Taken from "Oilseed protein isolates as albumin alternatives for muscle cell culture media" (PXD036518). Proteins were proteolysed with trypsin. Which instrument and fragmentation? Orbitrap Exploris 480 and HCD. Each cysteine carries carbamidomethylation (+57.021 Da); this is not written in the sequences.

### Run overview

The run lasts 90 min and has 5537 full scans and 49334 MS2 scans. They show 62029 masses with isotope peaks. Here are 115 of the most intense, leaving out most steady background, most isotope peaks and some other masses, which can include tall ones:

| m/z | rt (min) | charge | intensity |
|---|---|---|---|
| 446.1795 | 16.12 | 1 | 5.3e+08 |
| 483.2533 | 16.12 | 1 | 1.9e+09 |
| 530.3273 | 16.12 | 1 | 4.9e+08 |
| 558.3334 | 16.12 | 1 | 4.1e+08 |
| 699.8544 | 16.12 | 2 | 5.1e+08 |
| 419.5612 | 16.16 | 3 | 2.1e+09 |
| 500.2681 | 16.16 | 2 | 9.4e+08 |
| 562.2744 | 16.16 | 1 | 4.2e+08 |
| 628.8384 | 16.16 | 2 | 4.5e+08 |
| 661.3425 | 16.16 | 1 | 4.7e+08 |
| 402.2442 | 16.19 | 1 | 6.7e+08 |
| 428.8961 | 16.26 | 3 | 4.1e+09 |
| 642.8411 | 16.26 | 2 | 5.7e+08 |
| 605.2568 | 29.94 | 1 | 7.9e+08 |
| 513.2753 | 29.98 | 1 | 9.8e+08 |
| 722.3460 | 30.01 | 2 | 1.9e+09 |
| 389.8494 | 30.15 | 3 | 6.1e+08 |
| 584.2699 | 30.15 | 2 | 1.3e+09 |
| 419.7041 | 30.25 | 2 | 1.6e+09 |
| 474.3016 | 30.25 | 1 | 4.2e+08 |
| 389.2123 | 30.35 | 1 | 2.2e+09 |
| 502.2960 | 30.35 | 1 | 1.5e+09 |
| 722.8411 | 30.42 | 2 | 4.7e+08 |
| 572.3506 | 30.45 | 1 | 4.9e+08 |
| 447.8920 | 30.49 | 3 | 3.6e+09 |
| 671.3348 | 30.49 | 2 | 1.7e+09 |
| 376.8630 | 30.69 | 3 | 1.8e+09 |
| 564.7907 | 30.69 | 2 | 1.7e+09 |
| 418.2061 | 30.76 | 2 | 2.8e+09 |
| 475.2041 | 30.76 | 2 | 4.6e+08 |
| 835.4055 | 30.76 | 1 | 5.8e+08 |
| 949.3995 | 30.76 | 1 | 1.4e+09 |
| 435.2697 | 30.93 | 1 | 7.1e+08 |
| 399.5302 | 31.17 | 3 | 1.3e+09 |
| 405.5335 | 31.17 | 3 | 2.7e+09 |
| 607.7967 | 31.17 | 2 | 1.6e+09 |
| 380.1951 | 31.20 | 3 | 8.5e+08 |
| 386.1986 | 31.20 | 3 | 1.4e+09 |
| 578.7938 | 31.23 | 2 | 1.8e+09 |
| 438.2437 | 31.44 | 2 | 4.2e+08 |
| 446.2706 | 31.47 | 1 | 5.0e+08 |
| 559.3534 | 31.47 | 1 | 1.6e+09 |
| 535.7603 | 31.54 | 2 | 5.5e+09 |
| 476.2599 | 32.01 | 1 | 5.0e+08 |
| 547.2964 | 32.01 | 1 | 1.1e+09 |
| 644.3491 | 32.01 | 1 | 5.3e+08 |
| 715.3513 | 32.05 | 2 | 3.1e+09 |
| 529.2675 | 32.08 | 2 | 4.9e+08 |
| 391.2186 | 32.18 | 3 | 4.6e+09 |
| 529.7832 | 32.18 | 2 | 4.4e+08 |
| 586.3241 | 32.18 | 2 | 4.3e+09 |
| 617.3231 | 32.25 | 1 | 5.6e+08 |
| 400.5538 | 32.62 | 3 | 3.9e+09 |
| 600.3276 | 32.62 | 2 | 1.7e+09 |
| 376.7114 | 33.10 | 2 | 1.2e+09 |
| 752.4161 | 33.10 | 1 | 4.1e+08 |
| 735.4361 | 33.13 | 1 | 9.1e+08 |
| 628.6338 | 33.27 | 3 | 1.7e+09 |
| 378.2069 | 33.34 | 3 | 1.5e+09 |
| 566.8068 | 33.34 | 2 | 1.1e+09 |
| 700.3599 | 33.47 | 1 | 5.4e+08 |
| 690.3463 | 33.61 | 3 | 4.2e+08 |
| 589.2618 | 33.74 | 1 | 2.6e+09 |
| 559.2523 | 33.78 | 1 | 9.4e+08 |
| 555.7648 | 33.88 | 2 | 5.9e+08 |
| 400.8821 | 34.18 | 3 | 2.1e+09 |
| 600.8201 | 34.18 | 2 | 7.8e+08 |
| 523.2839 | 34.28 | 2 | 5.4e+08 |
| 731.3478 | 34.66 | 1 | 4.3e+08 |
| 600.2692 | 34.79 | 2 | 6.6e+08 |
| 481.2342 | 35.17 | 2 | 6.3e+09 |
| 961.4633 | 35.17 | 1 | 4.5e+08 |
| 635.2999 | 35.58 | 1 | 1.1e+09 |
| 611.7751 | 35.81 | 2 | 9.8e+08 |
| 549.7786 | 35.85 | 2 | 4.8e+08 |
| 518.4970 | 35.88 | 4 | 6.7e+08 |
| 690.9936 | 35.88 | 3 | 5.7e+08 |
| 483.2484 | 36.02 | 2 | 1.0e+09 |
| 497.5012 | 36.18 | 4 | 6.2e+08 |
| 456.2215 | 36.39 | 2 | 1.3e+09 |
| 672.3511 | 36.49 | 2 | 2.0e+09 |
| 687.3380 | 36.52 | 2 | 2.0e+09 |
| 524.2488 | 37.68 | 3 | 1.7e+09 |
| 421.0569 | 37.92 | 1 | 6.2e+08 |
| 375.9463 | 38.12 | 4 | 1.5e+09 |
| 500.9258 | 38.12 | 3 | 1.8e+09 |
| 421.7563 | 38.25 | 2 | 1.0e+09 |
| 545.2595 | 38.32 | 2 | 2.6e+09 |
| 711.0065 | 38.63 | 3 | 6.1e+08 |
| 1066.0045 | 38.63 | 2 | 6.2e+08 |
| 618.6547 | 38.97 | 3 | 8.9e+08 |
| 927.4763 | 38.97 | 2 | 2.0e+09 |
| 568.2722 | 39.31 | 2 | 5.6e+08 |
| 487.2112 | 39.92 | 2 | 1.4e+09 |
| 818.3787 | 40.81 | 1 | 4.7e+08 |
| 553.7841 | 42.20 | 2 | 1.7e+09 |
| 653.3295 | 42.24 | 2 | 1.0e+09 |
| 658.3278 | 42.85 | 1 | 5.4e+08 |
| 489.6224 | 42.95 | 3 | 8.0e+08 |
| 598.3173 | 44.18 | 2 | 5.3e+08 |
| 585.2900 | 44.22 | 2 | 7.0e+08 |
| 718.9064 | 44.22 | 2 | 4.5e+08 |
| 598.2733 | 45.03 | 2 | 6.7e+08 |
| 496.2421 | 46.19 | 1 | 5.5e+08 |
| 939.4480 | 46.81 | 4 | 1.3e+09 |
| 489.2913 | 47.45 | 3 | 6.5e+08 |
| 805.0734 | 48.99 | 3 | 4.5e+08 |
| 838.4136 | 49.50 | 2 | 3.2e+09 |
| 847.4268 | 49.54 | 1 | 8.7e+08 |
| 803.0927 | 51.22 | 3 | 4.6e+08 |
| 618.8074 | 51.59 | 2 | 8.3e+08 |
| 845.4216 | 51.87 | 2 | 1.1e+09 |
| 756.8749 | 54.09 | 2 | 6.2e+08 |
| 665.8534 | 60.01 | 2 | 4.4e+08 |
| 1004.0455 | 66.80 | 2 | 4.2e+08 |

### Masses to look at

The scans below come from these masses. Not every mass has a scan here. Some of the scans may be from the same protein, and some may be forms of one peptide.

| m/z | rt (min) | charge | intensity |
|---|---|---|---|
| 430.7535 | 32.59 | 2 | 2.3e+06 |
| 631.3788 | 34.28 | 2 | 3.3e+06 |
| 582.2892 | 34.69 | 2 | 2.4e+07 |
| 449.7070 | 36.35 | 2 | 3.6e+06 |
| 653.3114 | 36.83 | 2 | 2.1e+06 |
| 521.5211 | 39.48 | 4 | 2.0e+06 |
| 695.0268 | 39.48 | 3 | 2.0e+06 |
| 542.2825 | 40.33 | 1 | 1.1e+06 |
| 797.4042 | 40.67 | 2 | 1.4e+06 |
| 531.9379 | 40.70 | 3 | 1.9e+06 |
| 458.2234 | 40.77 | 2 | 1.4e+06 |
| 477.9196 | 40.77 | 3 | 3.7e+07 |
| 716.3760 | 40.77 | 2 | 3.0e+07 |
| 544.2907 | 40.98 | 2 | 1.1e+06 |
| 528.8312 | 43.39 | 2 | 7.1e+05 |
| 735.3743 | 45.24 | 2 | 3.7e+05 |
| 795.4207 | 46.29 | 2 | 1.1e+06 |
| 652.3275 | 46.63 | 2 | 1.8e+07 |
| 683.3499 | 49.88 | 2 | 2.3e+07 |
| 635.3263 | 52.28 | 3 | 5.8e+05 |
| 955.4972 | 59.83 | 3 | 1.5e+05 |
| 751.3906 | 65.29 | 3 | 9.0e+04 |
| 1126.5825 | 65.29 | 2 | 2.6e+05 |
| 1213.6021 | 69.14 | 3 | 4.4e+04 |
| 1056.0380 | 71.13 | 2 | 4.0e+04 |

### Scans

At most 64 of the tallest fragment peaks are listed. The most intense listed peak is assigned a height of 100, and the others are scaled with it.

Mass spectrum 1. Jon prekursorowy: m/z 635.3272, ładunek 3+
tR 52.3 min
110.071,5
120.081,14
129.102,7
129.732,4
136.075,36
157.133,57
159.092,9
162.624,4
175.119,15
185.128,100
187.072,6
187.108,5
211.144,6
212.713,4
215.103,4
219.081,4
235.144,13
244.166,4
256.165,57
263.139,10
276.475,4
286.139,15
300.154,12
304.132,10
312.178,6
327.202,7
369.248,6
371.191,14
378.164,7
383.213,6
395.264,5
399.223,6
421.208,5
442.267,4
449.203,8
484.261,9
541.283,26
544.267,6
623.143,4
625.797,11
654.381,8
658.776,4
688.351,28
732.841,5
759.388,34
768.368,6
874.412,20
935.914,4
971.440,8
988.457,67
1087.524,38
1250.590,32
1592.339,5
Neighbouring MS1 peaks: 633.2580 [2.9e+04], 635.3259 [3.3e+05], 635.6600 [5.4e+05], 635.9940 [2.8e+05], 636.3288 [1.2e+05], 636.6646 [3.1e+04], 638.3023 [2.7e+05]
Assigned peaks: b2 at 185.128, y9 at 988.457, b3 at 256.165, a2 at 157.133, y10 at 1087.524, imm(Y) at 136.075, y7 at 759.388, y11 at 1250.590, y6 at 688.351, y5 at 541.283, y8 at 874.412, y1 at 175.119, int ADV at 286.139, imm(F) at 120.081, y7-H2O++ at 371.191, int VY-CO at 235.144, int LAD at 300.154, y11++ at 625.797, int VY at 263.139, y4 at 484.261, b7 at 654.381, int ADVY at 449.203, int AALA at 327.202, int DVY at 378.164, int AD at 187.072, y2 at 312.178, y10++ at 544.267, int LADV at 399.223, y14++ at 768.368, y3 at 383.213, b4 at 369.248, y13++ at 732.841, imm(H) at 110.071, int DV-CO at 187.108, int DV at 215.103
Peptide matches:
- LAALADVYVNDAFGTAHR (99%)
Protein: Phosphoglycerate kinase (HID58_073626, A0ABQ7Z820)

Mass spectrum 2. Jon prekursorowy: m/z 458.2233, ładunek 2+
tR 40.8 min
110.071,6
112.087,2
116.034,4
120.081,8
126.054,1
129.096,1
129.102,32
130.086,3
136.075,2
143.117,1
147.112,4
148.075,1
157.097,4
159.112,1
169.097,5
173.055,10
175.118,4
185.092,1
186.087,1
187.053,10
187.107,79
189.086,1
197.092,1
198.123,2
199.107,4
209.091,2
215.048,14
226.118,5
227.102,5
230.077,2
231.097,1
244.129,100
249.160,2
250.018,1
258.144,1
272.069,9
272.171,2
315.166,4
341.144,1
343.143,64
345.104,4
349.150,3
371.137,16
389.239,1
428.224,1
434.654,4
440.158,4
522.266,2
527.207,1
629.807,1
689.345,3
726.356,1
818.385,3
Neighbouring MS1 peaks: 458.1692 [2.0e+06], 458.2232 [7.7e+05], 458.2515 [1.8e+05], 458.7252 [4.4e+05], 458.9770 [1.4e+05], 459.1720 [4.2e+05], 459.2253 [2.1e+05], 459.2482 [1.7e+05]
Assigned peaks: y1-H2O at 129.102, b2 at 227.102, a2 at 199.107, y1 at 147.112, y6 at 689.345, y7 at 818.385, y1-NH3 at 130.086, b2-H2O at 209.091, b5 at 527.207, y2-H2O at 258.144, y3 at 389.239, b3 at 341.144
Peptide matches:
- PENADLEK (75%)
Protein: hypothetical protein (DARMORV10_A10P25740.1, I7DDY9), if the peptide is right

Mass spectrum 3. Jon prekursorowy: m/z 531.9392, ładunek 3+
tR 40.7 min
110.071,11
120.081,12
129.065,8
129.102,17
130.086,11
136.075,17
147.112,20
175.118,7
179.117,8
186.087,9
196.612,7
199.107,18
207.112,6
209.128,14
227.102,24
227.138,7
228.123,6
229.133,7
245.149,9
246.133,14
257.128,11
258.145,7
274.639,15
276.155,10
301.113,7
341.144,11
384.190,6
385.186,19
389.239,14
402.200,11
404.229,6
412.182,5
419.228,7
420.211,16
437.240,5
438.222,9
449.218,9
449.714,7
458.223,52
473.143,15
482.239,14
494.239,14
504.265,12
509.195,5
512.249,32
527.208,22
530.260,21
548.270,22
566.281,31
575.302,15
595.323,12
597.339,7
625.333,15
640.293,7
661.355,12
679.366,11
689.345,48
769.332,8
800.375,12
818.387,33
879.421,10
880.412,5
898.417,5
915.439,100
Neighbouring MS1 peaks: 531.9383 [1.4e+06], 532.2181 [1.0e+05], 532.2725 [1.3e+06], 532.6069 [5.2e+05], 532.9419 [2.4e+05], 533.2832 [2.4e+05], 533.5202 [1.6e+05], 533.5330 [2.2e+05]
Assigned peaks: y8 at 915.439, y8++ at 458.223, y6 at 689.345, y7 at 818.387, b3 at 566.281, int PE at 227.102, int PENAD at 527.208, b3-H2O at 548.270, y1 at 147.112, int PE-CO at 199.107, y1-H2O at 129.102, b2-H2O at 420.211, y5 at 575.302, b3-H2O++ at 274.639, y3 at 389.239, y7-H2O at 800.375, imm(F) at 120.081, y4 at 504.265, b4-H2O at 661.355, int PEN at 341.144, b4 at 679.366, y1-NH3 at 130.086, y2 at 276.155, b2 at 438.222, y8-H2O++ at 449.218, int NA at 186.087, int PENADL at 640.293, y2-H2O at 258.145, y8-NH3++ at 449.714, int NAD at 301.113, y8-NH3 at 898.417, int PENA at 412.182
Peptide matches:
- K(hex)FQLPENADLEK (90%)
Protein: hypothetical protein (DARMORV10_A10P25740.1, I7DDY9)

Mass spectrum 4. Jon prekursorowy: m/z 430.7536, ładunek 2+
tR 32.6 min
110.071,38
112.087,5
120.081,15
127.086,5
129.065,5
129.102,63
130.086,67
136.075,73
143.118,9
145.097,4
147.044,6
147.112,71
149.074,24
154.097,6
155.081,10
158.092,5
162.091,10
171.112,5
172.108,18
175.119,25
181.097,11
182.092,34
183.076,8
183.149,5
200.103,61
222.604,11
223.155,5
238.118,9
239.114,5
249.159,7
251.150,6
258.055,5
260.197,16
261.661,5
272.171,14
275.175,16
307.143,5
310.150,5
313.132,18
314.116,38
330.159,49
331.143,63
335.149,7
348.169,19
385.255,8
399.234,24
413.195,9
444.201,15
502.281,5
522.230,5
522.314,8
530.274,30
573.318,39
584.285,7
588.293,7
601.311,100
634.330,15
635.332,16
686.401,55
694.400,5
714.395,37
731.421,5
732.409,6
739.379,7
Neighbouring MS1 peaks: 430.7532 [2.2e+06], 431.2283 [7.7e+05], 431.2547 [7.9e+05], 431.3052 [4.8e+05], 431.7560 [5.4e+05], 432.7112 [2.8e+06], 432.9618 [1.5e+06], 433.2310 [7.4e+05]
Assigned peaks: b5 at 601.311, y1 at 147.112, y1-NH3 at 130.086, y1-H2O at 129.102, a6 at 686.401, a5 at 573.318, b6 at 714.395, b4 at 530.274, b3 at 399.234, y2 at 260.197, b5-NH3 at 584.285, imm(R-NH3) at 112.087, a4 at 502.281
Peptide matches:
- RIEMALK (50%)
Protein: glutathione transferase (DARMORV10_A03P26160.1, A0A816VJ47), if the peptide is right

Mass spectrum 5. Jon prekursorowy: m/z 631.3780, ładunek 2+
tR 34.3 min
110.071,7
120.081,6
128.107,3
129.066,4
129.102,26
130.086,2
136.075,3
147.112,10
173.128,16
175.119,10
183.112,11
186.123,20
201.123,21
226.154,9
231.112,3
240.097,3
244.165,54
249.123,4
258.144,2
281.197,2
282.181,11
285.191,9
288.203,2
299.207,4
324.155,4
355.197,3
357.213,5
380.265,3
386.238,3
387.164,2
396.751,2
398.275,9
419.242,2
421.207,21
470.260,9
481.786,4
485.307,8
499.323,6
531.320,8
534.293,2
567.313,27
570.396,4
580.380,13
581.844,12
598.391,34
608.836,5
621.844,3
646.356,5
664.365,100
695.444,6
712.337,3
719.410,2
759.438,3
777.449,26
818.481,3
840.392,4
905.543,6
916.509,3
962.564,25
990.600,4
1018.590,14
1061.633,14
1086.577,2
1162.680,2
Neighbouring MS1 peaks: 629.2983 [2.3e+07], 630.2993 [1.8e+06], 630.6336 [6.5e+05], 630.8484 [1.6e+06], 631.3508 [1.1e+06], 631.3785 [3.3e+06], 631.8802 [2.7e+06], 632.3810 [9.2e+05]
Assigned peaks: y6 at 664.365, y2 at 244.165, b6 at 598.391, y5 at 567.313, y7 at 777.449, y1-H2O at 129.102, y9 at 962.564, int PPPE at 421.207, b2 at 201.123, int GK at 186.123, a2 at 173.128, y10 at 1061.633, b10 at 1018.590, b6-H2O at 580.380, y11++ at 581.844, b2-H2O at 183.112, b3-H2O at 282.181, y1 at 147.112, int VGK at 285.191, int VGKL at 398.275, y4 at 470.260, y2-H2O at 226.154, b5 at 485.307, y10++ at 531.320, b7 at 695.444, y8 at 905.543, y6-H2O at 646.356, b4 at 357.213, a6 at 570.396, int GKL at 299.207, y9++ at 481.786, int PPE at 324.155, a10 at 990.600, y7-H2O at 759.438, int TVGK at 386.238, y3-H2O at 355.197, int TVG at 258.144, y1-NH3 at 130.086, y11 at 1162.680, b8++ at 396.751
Peptide matches:
- VTVGKLPPPEPK (99%)
Protein: hypothetical protein (DARMORV10_A10P25740.1, I7DDY9)

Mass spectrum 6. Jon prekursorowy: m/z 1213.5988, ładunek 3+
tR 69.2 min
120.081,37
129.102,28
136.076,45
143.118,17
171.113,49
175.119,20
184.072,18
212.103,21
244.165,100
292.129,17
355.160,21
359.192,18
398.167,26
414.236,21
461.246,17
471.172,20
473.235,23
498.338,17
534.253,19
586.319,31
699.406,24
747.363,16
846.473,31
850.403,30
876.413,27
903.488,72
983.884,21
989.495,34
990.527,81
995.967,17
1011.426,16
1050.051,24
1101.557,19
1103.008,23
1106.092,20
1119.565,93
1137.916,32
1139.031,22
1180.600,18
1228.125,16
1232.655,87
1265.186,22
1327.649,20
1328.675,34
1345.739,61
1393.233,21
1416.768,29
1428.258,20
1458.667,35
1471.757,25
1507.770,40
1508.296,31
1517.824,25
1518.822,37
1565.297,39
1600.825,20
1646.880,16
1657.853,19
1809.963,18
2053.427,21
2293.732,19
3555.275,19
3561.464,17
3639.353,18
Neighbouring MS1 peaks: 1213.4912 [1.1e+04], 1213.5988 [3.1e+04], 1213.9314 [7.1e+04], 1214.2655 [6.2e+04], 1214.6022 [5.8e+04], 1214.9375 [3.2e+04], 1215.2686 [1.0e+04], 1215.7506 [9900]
Assigned peaks: y2 at 244.165, y10 at 1119.565, y11 at 1232.655, y9 at 990.527, y8 at 903.488, y12 at 1345.739, b2 at 171.113, imm(Y) at 136.076, imm(F) at 120.081, y14 isotope at 1518.822, b14 at 1458.667, y5 at 586.319, y7 at 846.473, b16++ at 850.403, y13 at 1416.768, y1-H2O at 129.102, y14 at 1517.824, y6 at 699.406, b20-H2O++ at 1103.008, y4 at 473.235, b4-H2O at 355.160, int TAQL at 414.236, int PEDE at 471.172, y10-H2O at 1101.557, y3 at 359.192, a2 at 143.118, int YQ at 292.129, b10-H2O at 1011.426
Peptide matches:
- VASDPEDESVKETAQLMYQTALIESGFILNDPK (99%)
Protein: Endoplasmin homolog (DARMORV10_C01P19440.1, A0A816RFR8)

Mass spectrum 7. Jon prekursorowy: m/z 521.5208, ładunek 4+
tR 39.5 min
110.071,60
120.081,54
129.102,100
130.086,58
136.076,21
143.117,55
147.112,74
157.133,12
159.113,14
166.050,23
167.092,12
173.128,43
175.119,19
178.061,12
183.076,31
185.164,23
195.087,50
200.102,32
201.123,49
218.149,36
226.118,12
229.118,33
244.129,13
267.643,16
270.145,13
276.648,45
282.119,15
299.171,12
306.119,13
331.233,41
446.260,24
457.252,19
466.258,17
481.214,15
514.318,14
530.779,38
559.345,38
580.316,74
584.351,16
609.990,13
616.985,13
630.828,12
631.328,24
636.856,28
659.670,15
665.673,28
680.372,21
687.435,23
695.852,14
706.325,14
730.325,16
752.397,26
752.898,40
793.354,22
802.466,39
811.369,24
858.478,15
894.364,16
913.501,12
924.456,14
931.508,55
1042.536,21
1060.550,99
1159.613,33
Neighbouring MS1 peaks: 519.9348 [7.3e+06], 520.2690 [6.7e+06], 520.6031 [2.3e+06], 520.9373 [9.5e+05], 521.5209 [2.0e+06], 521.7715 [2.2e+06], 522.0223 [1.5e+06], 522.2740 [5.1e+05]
Assigned peaks: y1-H2O at 129.102, y9 at 1060.550, y1 at 147.112, y10++ at 580.316, imm(H) at 110.071, y1-NH3 at 130.086, y8 at 931.508, int GH at 195.087, y2-NH3 at 201.123, y3 at 331.233, y14++ isotope at 752.898, y7 at 802.466, y9++ at 530.779, y5 at 559.345, y2 at 218.149, y10 at 1159.613, int VE at 229.118, b2 at 200.102, b2-NH3 at 183.076, y11++ at 636.856, y14++ at 752.397, b9 at 811.369, y4 at 446.260, y6 at 687.435, b9-H2O at 793.354, y9-H2O at 1042.536, y12++ at 680.372, y8-H2O++ at 457.252, y8++ at 466.258, int GHS at 282.119, b5 at 481.214, b8-H2O at 706.325, b10 at 924.456, int DK at 244.129, int GH-CO at 167.092, y8-H2O at 913.501
Peptide matches:
- AQGHSVGSSLVEEDKLDLAK (99%)
Protein: Phosphoglycerate kinase (HID58_073626, A0ABQ7Z820)

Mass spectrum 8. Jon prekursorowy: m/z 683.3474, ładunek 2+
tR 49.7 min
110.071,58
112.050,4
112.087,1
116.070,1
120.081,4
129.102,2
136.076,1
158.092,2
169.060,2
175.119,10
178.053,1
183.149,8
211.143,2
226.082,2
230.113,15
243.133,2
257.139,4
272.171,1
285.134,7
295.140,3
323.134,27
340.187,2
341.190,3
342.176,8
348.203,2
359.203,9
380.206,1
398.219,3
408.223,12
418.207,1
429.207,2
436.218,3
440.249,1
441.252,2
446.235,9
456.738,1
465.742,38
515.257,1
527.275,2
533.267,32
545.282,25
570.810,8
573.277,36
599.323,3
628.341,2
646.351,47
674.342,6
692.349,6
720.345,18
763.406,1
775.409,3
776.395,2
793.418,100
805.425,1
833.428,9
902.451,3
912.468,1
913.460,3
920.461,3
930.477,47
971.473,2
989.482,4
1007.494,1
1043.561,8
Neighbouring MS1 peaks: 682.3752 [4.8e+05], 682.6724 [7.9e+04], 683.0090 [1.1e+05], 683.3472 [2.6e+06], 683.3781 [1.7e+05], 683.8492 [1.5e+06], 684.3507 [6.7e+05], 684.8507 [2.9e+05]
Assigned peaks: none
Peptide matches: not identified

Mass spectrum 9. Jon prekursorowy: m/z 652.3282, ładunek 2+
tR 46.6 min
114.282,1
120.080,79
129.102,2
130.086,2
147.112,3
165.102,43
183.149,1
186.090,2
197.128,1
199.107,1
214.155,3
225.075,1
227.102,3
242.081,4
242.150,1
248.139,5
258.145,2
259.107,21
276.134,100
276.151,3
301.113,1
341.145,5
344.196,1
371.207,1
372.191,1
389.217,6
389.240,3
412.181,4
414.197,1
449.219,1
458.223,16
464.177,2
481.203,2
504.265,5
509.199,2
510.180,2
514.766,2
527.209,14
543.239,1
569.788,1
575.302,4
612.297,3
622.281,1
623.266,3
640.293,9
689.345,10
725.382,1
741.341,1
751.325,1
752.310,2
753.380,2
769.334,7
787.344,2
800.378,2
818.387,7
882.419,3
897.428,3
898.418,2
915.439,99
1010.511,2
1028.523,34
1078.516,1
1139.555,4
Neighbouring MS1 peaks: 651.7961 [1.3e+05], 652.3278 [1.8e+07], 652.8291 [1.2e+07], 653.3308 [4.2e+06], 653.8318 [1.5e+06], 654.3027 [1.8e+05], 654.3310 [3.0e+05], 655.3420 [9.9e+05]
Against scan 3, this peptide measures about 290.15 Da lighter. Shared peaks include scan 3's y1, y3, y4, y5, y6, y7, y8 and y8++. Shifted by that mass: scan 3's b3 to 276.134 (b2 here), b4 to 389.217 (b3 here).
Assigned peaks: b2 at 276.134, y8 at 915.439, imm(F) at 120.080, b2-NH3 at 259.107, y8++ at 458.223, int PENAD at 527.209, y6 at 689.345, int PENADL at 640.293, y7 at 818.387, b3 at 389.217, a2 at 248.139, y4 at 504.265, int PEN at 341.145, y5 at 575.302, int PENA at 412.181, int PE at 227.102, y8-H2O at 897.428, y1 at 147.112, y3 at 389.240, int QL-CO at 214.155, y9++ at 514.766, y8-NH3 at 898.418, y1-H2O at 129.102, y2-H2O at 258.145, y1-NH3 at 130.086, y10-H2O++ at 569.788, int QL at 242.150, int PE-CO at 199.107, b3-H2O at 371.207, b3-NH3 at 372.191, int NAD at 301.113, int NADL at 414.197, y8-H2O++ at 449.219
Peptide matches:
- FQLPENADLEK (99%)
Protein: hypothetical protein (DARMORV10_A10P25740.1, I7DDY9)

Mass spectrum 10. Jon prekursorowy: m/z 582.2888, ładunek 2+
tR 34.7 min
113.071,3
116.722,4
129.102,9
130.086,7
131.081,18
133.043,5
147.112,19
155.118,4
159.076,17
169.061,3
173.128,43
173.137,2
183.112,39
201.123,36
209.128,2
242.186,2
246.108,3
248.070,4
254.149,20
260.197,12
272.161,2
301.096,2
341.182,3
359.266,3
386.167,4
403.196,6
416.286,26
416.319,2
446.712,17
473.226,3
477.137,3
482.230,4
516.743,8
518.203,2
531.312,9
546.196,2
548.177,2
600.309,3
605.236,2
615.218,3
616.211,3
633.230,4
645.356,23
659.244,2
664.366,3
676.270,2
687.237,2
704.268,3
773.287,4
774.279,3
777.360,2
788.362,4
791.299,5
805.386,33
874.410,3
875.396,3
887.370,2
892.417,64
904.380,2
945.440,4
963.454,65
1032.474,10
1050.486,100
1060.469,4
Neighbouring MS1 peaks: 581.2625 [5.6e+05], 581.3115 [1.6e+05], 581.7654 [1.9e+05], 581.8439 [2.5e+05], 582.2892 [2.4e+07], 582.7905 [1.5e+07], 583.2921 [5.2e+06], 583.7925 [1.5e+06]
Assigned peaks: y10 at 1050.486, y9 at 963.454, y8 at 892.417, a2 at 173.128, b2-H2O at 183.112, b2 at 201.123, y7 at 805.386, y4 at 416.286, y6 at 645.356, b3-H2O at 254.149, y1 at 147.112, int SA-CO at 131.081, int SA at 159.076, y8++ at 446.712, y2 at 260.197, y10-H2O at 1032.474, y1-H2O at 129.102, y5 at 531.312, y10-H2O++ at 516.743, y1-NH3 at 130.086, y7++ at 403.196, imm(C(cam)) at 133.043, y9++ at 482.230, int NDGV at 386.167, y7-NH3 at 788.362, int SC at 248.070, y9-H2O at 945.440, y8-H2O at 874.410, int SCND at 477.137, y3 at 359.266, y9-H2O++ at 473.226, b4-H2O at 341.182, y8-NH3 at 875.396, int SAS at 246.108, b3 at 272.161, y2-H2O at 242.186, b9 at 904.380
Peptide matches:
- ISASCNDGVLK (99%)
Protein: hypothetical protein (DARMORV10_A10P25740.1, I7DDY9)

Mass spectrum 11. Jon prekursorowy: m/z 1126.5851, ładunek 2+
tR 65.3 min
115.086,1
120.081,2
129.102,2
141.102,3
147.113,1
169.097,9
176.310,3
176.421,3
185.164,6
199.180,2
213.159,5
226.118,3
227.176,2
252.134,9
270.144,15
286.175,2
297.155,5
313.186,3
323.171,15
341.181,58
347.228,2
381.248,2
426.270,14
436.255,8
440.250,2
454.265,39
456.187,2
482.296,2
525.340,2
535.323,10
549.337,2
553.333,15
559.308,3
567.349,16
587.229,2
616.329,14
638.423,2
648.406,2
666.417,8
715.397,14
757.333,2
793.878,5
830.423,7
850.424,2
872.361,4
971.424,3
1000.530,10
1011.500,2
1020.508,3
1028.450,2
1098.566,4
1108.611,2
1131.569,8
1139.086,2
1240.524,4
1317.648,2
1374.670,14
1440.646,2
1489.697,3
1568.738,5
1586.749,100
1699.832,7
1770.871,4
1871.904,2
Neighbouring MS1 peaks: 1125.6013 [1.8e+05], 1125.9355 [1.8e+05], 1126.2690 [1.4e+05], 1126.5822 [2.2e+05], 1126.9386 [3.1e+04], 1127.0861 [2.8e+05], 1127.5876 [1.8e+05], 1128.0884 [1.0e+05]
Assigned peaks: y15 at 1586.749, int PATA at 341.181, int PATAI at 454.265, int PAT at 270.144, b6 at 553.333, y7 at 715.397, y6 at 616.329, y13 at 1374.670, b6-H2O at 535.323, y10 at 1000.530, int PAT-H2O at 252.134, int PA at 169.097, b7 at 666.417, y11 at 1131.569, y16 at 1699.832, y8 at 830.423, a2 at 185.164, y15++ at 793.878, y15-H2O at 1568.738, b2 at 213.159, y17 at 1770.871, int PA-CO at 141.102, y20++ at 1020.508, y5 at 559.308, y14 at 1489.697, int TAI at 286.175, y16++ at 850.424, a6 at 525.340, y3 at 347.228, y12 at 1317.648, b7-H2O at 648.406, y20-H2O++ at 1011.500, b4 at 381.248, a7 at 638.423, y1-H2O at 129.102, int PDGWM at 587.229, y18 at 1871.904, b5 at 482.296, int PDGW at 456.187, y1 at 147.113
Peptide matches:
- IVPATAIPDGWMGLDVGPDSIK (99%)
Protein: a variant or close relative of Phosphoglycerate kinase (HID58_073626, A0ABQ7Z820)

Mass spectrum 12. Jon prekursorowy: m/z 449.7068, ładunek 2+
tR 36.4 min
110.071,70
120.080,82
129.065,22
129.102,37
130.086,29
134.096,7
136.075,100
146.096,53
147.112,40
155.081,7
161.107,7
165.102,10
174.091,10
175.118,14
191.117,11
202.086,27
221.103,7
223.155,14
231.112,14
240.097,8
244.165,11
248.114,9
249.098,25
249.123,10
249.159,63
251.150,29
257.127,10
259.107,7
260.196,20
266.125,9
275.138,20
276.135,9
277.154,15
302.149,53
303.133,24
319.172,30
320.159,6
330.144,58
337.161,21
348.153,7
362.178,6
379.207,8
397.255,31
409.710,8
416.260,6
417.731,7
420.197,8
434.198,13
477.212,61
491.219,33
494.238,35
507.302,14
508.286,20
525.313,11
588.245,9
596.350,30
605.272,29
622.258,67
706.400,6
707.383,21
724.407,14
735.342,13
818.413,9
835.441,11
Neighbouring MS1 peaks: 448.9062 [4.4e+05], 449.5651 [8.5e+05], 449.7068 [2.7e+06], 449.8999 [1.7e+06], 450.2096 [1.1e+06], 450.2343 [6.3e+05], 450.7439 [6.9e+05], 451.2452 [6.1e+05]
Assigned peaks: imm(Y) at 136.075, y6 at 622.258, a2 at 249.159, y5 at 491.219, y3 at 319.172, b2 at 277.154, y1 at 175.118, y7 at 735.342, y4 at 434.198
Peptide matches:
- YLMGN(deam)GSR (98%)
Protein: Phosphoglycerate kinase (HID58_073626, A0ABQ7Z820)

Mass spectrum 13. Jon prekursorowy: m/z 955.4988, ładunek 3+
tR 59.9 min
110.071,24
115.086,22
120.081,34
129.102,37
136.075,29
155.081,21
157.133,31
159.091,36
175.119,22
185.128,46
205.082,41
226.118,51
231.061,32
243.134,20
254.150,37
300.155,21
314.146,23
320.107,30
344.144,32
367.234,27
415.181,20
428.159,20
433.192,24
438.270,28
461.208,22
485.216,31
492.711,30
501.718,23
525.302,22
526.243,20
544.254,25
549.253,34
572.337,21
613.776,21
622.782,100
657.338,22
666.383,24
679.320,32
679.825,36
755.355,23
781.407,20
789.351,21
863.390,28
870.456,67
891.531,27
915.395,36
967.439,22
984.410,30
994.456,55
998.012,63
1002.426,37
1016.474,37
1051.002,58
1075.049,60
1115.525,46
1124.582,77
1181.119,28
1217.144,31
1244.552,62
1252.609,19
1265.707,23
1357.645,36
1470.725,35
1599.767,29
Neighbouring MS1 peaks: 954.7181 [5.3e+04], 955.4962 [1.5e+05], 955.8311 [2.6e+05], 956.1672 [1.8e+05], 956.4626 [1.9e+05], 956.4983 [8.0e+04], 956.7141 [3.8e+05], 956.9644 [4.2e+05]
Assigned peaks: b13++ at 622.782, b23++ at 1124.582, y9 at 870.456, b20++ at 998.012, b13 at 1244.552, b22++ at 1075.049, int LA at 185.128, y2 at 205.082, int PGV at 254.150, b11 at 1002.426, b10 at 915.395, b14++ isotope at 679.825, b14 at 1357.645, b15 at 1470.725, b12-H2O++ at 549.253, int LDD at 344.144, int DD at 231.061, b14++ at 679.320, int LA-CO at 157.133, b4 at 485.216, b11-H2O at 984.410, b11-H2O++ at 492.711, y3 at 320.107, b16 at 1599.767, b24++ at 1181.119, int PGVLA at 438.270, int LPGV at 367.234, imm(H) at 110.071, y4 at 433.192, y13 at 1265.707, b11++ at 501.718, int LEG at 300.155, b13-H2O++ at 613.776, int PG at 155.081, int LE at 243.134, y4-H2O at 415.181
Peptide matches:
- M(ox)SHISTGGGASLELLEGKPLPGVLALDDA (98%)
Protein: Phosphoglycerate kinase (HID58_073626, A0ABQ7Z820)
Probably co-isolated: QNAMVLPQWNANANAVLYVTDGEAHVQVVNDNGDR (4+), giving y1 at 175.119, b3 at 314.146, y4 at 461.208, b5 at 544.254, b6 at 657.338, y7 at 789.351, y9 at 1016.474

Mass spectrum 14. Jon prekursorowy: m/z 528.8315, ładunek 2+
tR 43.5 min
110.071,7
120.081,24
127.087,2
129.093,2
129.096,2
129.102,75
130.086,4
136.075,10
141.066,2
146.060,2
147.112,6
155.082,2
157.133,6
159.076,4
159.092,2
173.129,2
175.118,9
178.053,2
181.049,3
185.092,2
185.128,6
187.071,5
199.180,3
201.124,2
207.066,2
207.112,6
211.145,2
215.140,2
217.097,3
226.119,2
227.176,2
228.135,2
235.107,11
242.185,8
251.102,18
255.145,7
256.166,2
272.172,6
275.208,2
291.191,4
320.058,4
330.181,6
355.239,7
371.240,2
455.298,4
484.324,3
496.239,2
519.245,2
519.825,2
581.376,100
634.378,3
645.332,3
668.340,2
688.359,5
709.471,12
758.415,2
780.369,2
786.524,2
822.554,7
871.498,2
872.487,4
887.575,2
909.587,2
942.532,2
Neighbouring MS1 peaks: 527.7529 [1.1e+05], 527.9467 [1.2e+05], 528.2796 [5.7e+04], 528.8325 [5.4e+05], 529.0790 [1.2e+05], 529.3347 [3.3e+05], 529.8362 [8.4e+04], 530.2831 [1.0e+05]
Assigned peaks: y5 at 581.376, imm(F) at 120.081, y6 at 709.471, b2 at 235.107, y1 at 175.118, int LK at 242.185, y7 at 822.554, y2-NH3 at 255.145, y6++ at 355.239, y2 at 272.172, a2 at 207.112, b3-H2O at 330.181, y8++ at 455.298, y5++ at 291.191, b2-H2O at 217.097, y4 at 484.324, int PL at 211.145, int SL at 201.124, precursor-H2O++ at 519.825, int SL-CO at 173.129, y8 at 909.587, y3 at 371.240
Peptide matches:
- FSLKPLVPR (99%)
Protein: Phosphoglycerate kinase (HID58_073626, A0ABQ7Z820)

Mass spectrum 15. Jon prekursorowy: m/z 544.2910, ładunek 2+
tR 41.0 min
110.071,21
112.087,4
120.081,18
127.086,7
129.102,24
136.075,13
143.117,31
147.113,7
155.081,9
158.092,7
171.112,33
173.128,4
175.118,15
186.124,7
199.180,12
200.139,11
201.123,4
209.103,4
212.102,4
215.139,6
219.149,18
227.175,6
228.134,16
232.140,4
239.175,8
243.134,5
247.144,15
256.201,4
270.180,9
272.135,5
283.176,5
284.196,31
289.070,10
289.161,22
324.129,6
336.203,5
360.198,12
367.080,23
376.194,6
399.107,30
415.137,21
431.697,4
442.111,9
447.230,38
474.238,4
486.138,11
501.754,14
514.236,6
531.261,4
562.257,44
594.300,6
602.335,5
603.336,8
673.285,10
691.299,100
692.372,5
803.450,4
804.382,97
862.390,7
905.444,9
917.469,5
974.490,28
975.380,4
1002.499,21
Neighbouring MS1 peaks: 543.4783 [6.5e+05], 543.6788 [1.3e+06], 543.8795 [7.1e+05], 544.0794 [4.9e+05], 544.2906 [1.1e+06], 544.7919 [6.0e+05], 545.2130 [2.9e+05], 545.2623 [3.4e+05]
Assigned peaks: y6 at 691.299, y7 at 804.382, y5 at 562.257, y4 at 447.230, b2 at 171.112, a2 at 143.117, b3 at 284.196, y9 at 974.490, y2 at 289.161, y1 at 175.118, int II-CO at 199.180, y6-H2O at 673.285, y1-NH3 at 158.092, int II at 227.175, int IE-CO at 215.139, y3 at 376.194, y8 at 917.469, int IE at 243.134, y2-NH3 at 272.135, a3 at 256.201, imm(R-NH3) at 112.087
Peptide matches:
- LGIIEDASNR (99%)
Protein: Endoplasmin homolog (DARMORV10_C01P19440.1, A0A816RFR8)

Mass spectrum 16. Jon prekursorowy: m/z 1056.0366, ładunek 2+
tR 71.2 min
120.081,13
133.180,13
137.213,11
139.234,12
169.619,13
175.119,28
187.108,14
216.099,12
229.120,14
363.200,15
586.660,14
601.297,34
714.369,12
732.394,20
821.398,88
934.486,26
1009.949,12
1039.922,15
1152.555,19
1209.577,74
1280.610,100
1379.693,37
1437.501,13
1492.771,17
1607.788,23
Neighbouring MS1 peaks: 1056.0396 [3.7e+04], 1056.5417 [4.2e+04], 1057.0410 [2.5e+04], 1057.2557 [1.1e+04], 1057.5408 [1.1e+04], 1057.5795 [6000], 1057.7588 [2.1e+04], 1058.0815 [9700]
Assigned peaks: y11 at 1280.610, y6 at 821.398, y10 at 1209.577, y12 at 1379.693, b6-H2O at 601.297, y1 at 175.119, y7 at 934.486, y14 at 1607.788, b7 at 732.394, y9 at 1152.555, y13 at 1492.771, b2 at 187.108, int LD at 229.120, imm(F) at 120.081, int AGS at 216.099
Peptide matches:
- SVGFLDLVAGSMIPFCLER (99%)
Protein: glutathione transferase (DARMORV10_A03P26160.1, A0A816VJ47)

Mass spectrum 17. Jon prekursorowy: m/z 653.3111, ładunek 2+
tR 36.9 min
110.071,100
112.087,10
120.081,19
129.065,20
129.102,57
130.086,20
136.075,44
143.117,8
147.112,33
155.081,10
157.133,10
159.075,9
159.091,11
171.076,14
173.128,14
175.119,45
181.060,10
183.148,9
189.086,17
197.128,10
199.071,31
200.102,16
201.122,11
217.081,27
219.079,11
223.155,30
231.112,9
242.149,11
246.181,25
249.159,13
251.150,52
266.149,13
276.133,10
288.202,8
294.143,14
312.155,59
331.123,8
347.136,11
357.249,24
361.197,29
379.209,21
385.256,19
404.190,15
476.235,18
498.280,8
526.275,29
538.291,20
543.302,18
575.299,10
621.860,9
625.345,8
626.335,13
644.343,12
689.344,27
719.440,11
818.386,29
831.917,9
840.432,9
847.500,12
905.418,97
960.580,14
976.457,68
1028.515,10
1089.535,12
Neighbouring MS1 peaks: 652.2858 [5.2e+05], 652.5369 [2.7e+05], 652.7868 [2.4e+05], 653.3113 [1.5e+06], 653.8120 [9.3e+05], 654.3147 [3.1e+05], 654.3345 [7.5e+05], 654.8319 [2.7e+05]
Assigned peaks: y8 at 905.418, y9 at 976.457, b3-H2O at 312.155, y1-H2O at 129.102, y1 at 147.112, b2-H2O at 199.071, y7 at 818.386, b2 at 217.081, y6 at 689.344, y2 at 246.181, y1-NH3 at 130.086, y4 at 476.235, a2 at 189.086, y10 at 1089.535, y5 at 575.299, int SEN at 331.123
Peptide matches:
- ESLASENVDDVK (99%)
Protein: Endoplasmin homolog (DARMORV10_C01P19440.1, A0A816RFR8)
Probably co-isolated: GAAM(ox)LQSFKPIK (2+), giving b2 at 129.065, b3 at 200.102, b4 at 347.136, y3 at 357.249, y6 at 719.440, y7 at 847.500, y8 at 960.580

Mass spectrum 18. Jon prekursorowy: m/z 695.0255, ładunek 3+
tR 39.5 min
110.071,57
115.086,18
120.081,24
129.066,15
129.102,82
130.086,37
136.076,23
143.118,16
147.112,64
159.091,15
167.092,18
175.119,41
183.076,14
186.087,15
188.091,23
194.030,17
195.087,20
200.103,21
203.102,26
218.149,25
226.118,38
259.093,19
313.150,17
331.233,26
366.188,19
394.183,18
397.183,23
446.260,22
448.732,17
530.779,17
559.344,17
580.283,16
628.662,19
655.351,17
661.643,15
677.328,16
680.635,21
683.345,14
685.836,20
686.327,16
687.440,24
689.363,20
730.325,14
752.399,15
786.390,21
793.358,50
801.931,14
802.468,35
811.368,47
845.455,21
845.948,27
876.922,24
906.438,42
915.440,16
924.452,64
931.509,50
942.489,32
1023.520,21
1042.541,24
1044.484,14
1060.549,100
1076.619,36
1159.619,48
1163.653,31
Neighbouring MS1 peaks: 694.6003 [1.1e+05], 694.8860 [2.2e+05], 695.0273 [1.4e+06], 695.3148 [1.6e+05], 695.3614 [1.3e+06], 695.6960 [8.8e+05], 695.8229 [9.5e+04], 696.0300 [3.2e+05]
The same neutral mass as scan 7, in a different charge state and at about the same time. The peaks in common include scan 7's y5, y6, y7, y8, y9, y9++, y10 and y14++.
Assigned peaks: y9 at 1060.549, y1-H2O at 129.102, b10 at 924.452, y1 at 147.112, imm(H) at 110.071, y8 at 931.509, b9-H2O at 793.358, y10 at 1159.619, b9 at 811.368, b10-H2O at 906.438, y1-NH3 at 130.086, y7 at 802.468, y18++ at 942.489, y3 at 331.233, y2 at 218.149, b17++ at 876.922, y6 at 687.440, y9-H2O at 1042.541, b9-H2O++ at 397.183, y4 at 446.260, b11 at 1023.520, b2 at 200.103, y16++ at 845.455, int GH at 195.087, int EE at 259.093, y18+++ at 628.662, a4 at 366.188, b4 at 394.183, int GH-CO at 167.092, y5 at 559.344, y9++ at 530.779, b6 at 580.283, y14++ at 752.399, int QG at 186.087, y15++ at 801.931, b2-NH3 at 183.076
Peptide matches:
- AQGHSVGSSLVEEDKLDLAK (99%)
Protein: Phosphoglycerate kinase (HID58_073626, A0ABQ7Z820)

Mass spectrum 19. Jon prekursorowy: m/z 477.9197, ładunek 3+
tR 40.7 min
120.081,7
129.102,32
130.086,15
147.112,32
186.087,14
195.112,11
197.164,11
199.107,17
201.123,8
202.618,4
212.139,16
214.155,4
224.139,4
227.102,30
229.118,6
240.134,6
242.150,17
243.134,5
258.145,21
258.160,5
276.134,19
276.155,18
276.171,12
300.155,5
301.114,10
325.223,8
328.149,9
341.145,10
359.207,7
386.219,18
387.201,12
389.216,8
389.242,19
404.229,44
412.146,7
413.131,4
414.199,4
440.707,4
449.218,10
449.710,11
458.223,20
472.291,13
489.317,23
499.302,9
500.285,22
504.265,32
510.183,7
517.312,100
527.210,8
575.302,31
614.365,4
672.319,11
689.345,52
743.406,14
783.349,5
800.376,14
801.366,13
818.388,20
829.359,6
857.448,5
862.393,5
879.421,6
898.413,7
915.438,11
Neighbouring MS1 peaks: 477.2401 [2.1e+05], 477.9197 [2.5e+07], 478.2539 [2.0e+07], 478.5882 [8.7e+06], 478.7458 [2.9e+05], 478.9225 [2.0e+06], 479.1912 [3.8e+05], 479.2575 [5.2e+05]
Compared with scan 9, this peptide measures about 128.10 Da heavier. Shared peaks include that scan's y1, y3, y4, y5, y6, y7, y8 and y8++. Shifted by that mass: that scan's b2 to 404.229 (b3 here), b3 to 517.312 (b4 here).
Assigned peaks: b4 at 517.312, y6 at 689.345, b3 at 404.229, y1-H2O at 129.102, y1 at 147.112, y4 at 504.265, y5 at 575.302, int PE at 227.102, a4 at 489.317, b4-NH3 at 500.285, y2-H2O at 258.145, y7 at 818.388, y8++ at 458.223, int FQ at 276.134, y3 at 389.242, y2 at 276.155, b3-H2O at 386.219, int QL at 242.150, int PE-CO at 199.107, y1-NH3 at 130.086, int NA at 186.087, b6 at 743.406, y7-H2O at 800.376, y7-NH3 at 801.366, b3-NH3 at 387.201, b2 at 276.171, y6-NH3 at 672.319, y8 at 915.438, y8-NH3++ at 449.710, int NAD at 301.114, int PEN at 341.145, y8-H2O++ at 449.218, b4-H2O at 499.302, int PENAD at 527.210, int FQL at 389.216, int DL-CO at 201.123, y8-NH3 at 898.413, imm(F) at 120.081, int DL at 229.118, int LE at 243.134, b2-H2O at 258.160, int ADL at 300.155, b7 at 857.448, b5 at 614.365, int NADL at 414.199, b3++ at 202.618, int QL-CO at 214.155
Peptide matches:
- KFQLPENADLEK (99%)
Protein: hypothetical protein (DARMORV10_A10P25740.1, I7DDY9)

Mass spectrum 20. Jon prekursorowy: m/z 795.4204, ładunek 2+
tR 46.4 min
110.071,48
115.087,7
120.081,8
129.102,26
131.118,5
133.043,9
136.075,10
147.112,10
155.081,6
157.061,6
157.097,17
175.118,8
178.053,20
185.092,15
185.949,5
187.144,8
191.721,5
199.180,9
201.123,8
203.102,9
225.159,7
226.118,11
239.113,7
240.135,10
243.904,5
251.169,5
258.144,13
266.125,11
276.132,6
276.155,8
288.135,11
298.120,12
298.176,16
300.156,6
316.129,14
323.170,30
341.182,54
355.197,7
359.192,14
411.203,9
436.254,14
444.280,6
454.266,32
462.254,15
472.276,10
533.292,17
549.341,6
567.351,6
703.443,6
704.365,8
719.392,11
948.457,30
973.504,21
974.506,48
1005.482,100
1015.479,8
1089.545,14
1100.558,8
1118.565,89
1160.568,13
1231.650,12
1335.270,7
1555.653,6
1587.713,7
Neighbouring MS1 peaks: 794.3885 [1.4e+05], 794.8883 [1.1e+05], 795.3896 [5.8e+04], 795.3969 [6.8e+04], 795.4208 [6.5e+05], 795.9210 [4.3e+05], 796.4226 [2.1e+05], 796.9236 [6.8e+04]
Assigned peaks: y11 at 1005.482, y12 at 1118.565, b4-H2O at 341.182, b5-H2O at 454.266, y10 at 948.457, a2 at 129.102, b2 at 157.097, y5 at 533.292, y4 at 462.254, int TT-H2O at 185.092, b4 at 359.192, b3 at 258.144, y13 at 1231.650, y7 at 719.392, y1 at 147.112, b3-H2O at 240.135, b5 at 472.276, int TT at 203.102, y12-H2O at 1100.558, y2 at 276.155, int VT at 201.123, a5 at 444.280, b6-H2O at 567.351
Peptide matches:
- GVTTIIGGGDSVASVEK (99%)
Protein: a variant or close relative of Phosphoglycerate kinase (HID58_073626, A0ABQ7Z820)

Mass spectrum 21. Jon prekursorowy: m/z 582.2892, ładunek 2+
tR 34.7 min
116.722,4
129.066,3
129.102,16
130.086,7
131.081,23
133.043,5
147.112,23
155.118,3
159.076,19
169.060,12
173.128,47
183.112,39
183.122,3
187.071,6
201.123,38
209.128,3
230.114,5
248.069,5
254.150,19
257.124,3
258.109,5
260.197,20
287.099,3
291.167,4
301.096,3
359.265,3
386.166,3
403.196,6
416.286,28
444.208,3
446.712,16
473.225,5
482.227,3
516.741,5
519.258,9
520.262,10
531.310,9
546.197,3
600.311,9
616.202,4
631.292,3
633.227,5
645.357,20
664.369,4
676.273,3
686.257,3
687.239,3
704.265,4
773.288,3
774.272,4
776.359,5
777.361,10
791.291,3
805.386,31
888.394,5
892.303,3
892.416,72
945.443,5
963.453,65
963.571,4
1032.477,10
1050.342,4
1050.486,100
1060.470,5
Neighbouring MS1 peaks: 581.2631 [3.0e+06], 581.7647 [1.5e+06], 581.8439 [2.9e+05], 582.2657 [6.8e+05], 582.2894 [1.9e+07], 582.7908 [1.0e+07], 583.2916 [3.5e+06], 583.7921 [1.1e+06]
The same precursor as scan 10 and at about the same time. The peaks in common include that scan's y6, y7, y7++, y8, y8++, y9, y9++ and y10.
Assigned peaks: y10 at 1050.486, y8 at 892.416, y9 at 963.453, a2 at 173.128, b2-H2O at 183.112, b2 at 201.123, y7 at 805.386, y4 at 416.286, int SA-CO at 131.081, y1 at 147.112, y6 at 645.357, y2 at 260.197, int SA at 159.076, b3-H2O at 254.150, y1-H2O at 129.102, y8++ at 446.712, y10-H2O at 1032.477, y5 at 531.310, y1-NH3 at 130.086, y7++ at 403.196, imm(C(cam)) at 133.043, y9-H2O++ at 473.225, y10-H2O++ at 516.741, int SC at 248.069, y9-H2O at 945.443, y3 at 359.265, int NDG at 287.099, int NDGV at 386.166, y9++ at 482.227
Peptide matches:
- ISASCNDGVLK (99%)
Protein: hypothetical protein (DARMORV10_A10P25740.1, I7DDY9)

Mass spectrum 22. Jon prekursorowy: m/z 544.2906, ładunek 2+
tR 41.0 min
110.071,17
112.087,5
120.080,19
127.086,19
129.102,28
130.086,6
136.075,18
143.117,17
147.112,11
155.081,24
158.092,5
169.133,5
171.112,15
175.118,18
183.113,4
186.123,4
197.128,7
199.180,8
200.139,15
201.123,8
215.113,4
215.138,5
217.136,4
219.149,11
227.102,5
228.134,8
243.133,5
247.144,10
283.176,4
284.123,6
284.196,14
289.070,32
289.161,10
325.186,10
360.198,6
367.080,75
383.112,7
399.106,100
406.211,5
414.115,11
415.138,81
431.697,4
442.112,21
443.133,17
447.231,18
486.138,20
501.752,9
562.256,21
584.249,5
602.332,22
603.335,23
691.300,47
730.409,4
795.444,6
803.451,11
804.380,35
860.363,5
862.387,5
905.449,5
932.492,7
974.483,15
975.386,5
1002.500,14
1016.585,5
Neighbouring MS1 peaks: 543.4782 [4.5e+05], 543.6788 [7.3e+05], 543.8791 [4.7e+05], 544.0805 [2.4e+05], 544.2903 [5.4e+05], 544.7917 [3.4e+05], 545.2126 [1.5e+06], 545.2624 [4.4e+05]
Same precursor as scan 15 and at about the same time. Recurring here: scan 15's b3, y1, y2, y4, y5, y6, y7 and y9.
Assigned peaks: y6 at 691.300, y7 at 804.380, y5 at 562.256, y4 at 447.231, y1 at 175.118, a2 at 143.117, b2 at 171.112, y9 at 974.483, b3 at 284.196, y2 at 289.161, y1-NH3 at 158.092, imm(R-NH3) at 112.087
Peptide matches:
- LGIIEDASNR (99%)
Protein: Endoplasmin homolog (DARMORV10_C01P19440.1, A0A816RFR8)

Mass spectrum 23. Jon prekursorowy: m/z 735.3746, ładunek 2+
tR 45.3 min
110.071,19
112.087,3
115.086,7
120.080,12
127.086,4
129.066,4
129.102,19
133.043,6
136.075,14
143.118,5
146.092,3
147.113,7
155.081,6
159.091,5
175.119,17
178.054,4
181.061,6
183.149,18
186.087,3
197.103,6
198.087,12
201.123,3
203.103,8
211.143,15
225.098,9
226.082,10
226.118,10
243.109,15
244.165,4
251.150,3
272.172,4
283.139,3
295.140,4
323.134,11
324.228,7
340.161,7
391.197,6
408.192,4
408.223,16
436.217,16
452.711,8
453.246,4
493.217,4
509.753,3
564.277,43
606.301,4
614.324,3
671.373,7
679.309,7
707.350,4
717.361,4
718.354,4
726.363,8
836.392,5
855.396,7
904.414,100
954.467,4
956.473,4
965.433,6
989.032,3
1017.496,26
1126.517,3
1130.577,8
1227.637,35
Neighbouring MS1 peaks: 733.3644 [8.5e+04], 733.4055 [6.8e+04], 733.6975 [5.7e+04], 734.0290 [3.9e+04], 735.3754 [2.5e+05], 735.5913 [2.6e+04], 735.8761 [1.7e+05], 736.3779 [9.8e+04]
Assigned peaks: y7 at 904.414, y4 at 564.277, y10 at 1227.637, y8 at 1017.496, int PL-CO at 183.149, y1 at 175.119, b4-NH3 at 436.217, b2 at 243.109, int PL at 211.143, imm(Y) at 136.075, b3-NH3 at 323.134, int PQ at 226.118, b2-NH3 at 226.082, b2-H2O at 225.098, precursor-H2O++ at 726.363, y7++ at 452.711, y9 at 1130.577, b3 at 340.161, y5 at 679.309, int PLL at 324.228, b4 at 453.246, y10++ at 614.324, imm(R-NH3) at 112.087
Peptide matches:
- QNPLLPQDPYER (50%)
- QNPILPQDPYER (50%)
I/L variants: identical fragment masses.
Protein: glutathione transferase (DARMORV10_A03P26160.1, A0A816VJ47)

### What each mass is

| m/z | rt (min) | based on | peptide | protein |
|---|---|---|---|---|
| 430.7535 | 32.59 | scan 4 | RIEMALK (only a guess) | glutathione transferase (A0A816VJ47), if the peptide is right |
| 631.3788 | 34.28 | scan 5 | VTVGKLPPPEPK | hypothetical protein (I7DDY9) |
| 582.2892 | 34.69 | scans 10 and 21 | ISASCNDGVLK | hypothetical protein (I7DDY9) |
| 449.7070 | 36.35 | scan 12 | YLMGN(deam)GSR | Phosphoglycerate kinase (A0ABQ7Z820) |
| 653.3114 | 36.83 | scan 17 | ESLASENVDDVK | Endoplasmin homolog (A0A816RFR8) |
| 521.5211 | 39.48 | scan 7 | AQGHSVGSSLVEEDKLDLAK | Phosphoglycerate kinase (A0ABQ7Z820) |
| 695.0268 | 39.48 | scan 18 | AQGHSVGSSLVEEDKLDLAK | Phosphoglycerate kinase (A0ABQ7Z820) |
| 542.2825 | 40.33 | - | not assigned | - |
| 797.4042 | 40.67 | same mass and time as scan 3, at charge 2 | K(hex)FQLPENADLEK | hypothetical protein (I7DDY9) |
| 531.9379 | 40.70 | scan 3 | K(hex)FQLPENADLEK | hypothetical protein (I7DDY9) |
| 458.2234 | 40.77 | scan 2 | PENADLEK (uncertain) | hypothetical protein (I7DDY9), if the peptide is right |
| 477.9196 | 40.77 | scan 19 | KFQLPENADLEK | hypothetical protein (I7DDY9) |
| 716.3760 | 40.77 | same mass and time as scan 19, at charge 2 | KFQLPENADLEK | hypothetical protein (I7DDY9) |
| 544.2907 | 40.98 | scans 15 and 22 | LGIIEDASNR | Endoplasmin homolog (A0A816RFR8) |
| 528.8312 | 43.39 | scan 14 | FSLKPLVPR | Phosphoglycerate kinase (A0ABQ7Z820) |
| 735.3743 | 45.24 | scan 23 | QNPLLPQDPYER (I or L uncertain) | glutathione transferase (A0A816VJ47) |
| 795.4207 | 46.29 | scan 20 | GVTTIIGGGDSVASVEK | a variant or close relative of Phosphoglycerate kinase (A0ABQ7Z820) |
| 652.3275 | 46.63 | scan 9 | FQLPENADLEK | hypothetical protein (I7DDY9) |
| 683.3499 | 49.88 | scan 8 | not assigned | - |
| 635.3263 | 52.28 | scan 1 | LAALADVYVNDAFGTAHR | Phosphoglycerate kinase (A0ABQ7Z820) |
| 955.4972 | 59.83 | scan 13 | M(ox)SHISTGGGASLELLEGKPLPGVLALDDA | Phosphoglycerate kinase (A0ABQ7Z820) |
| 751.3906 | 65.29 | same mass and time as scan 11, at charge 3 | IVPATAIPDGWMGLDVGPDSIK | a variant or close relative of Phosphoglycerate kinase (A0ABQ7Z820) |
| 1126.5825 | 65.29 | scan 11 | IVPATAIPDGWMGLDVGPDSIK | a variant or close relative of Phosphoglycerate kinase (A0ABQ7Z820) |
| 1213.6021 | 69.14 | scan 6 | VASDPEDESVKETAQLMYQTALIESGFILNDPK | Endoplasmin homolog (A0A816RFR8) |
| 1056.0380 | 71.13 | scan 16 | SVGFLDLVAGSMIPFCLER | glutathione transferase (A0A816VJ47) |

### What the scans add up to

- Scans 1, 7, 11, 12, 13, 14, 18 and 20: 7 peptides of Phosphoglycerate kinase (HID58_073626, A0ABQ7Z820) or of its close relatives.
- Scans 3, 5, 9, 10, 19 and 21: 4 peptides of hypothetical protein (DARMORV10_A10P25740.1, I7DDY9). These scans cover residues 110-144 of its 154 residues. Scan 2 may belong here too.
- Scans 6, 15, 17 and 22: 3 peptides of Endoplasmin homolog (DARMORV10_C01P19440.1, A0A816RFR8). These scans cover residues 524-533, 650-661 and 724-756 of its 822 residues.
- Scans 16 and 23: 2 peptides of glutathione transferase (DARMORV10_A03P26160.1, A0A816VJ47). These scans cover residues 82-93 and 151-169 of its 224 residues. Scan 4 may belong here too.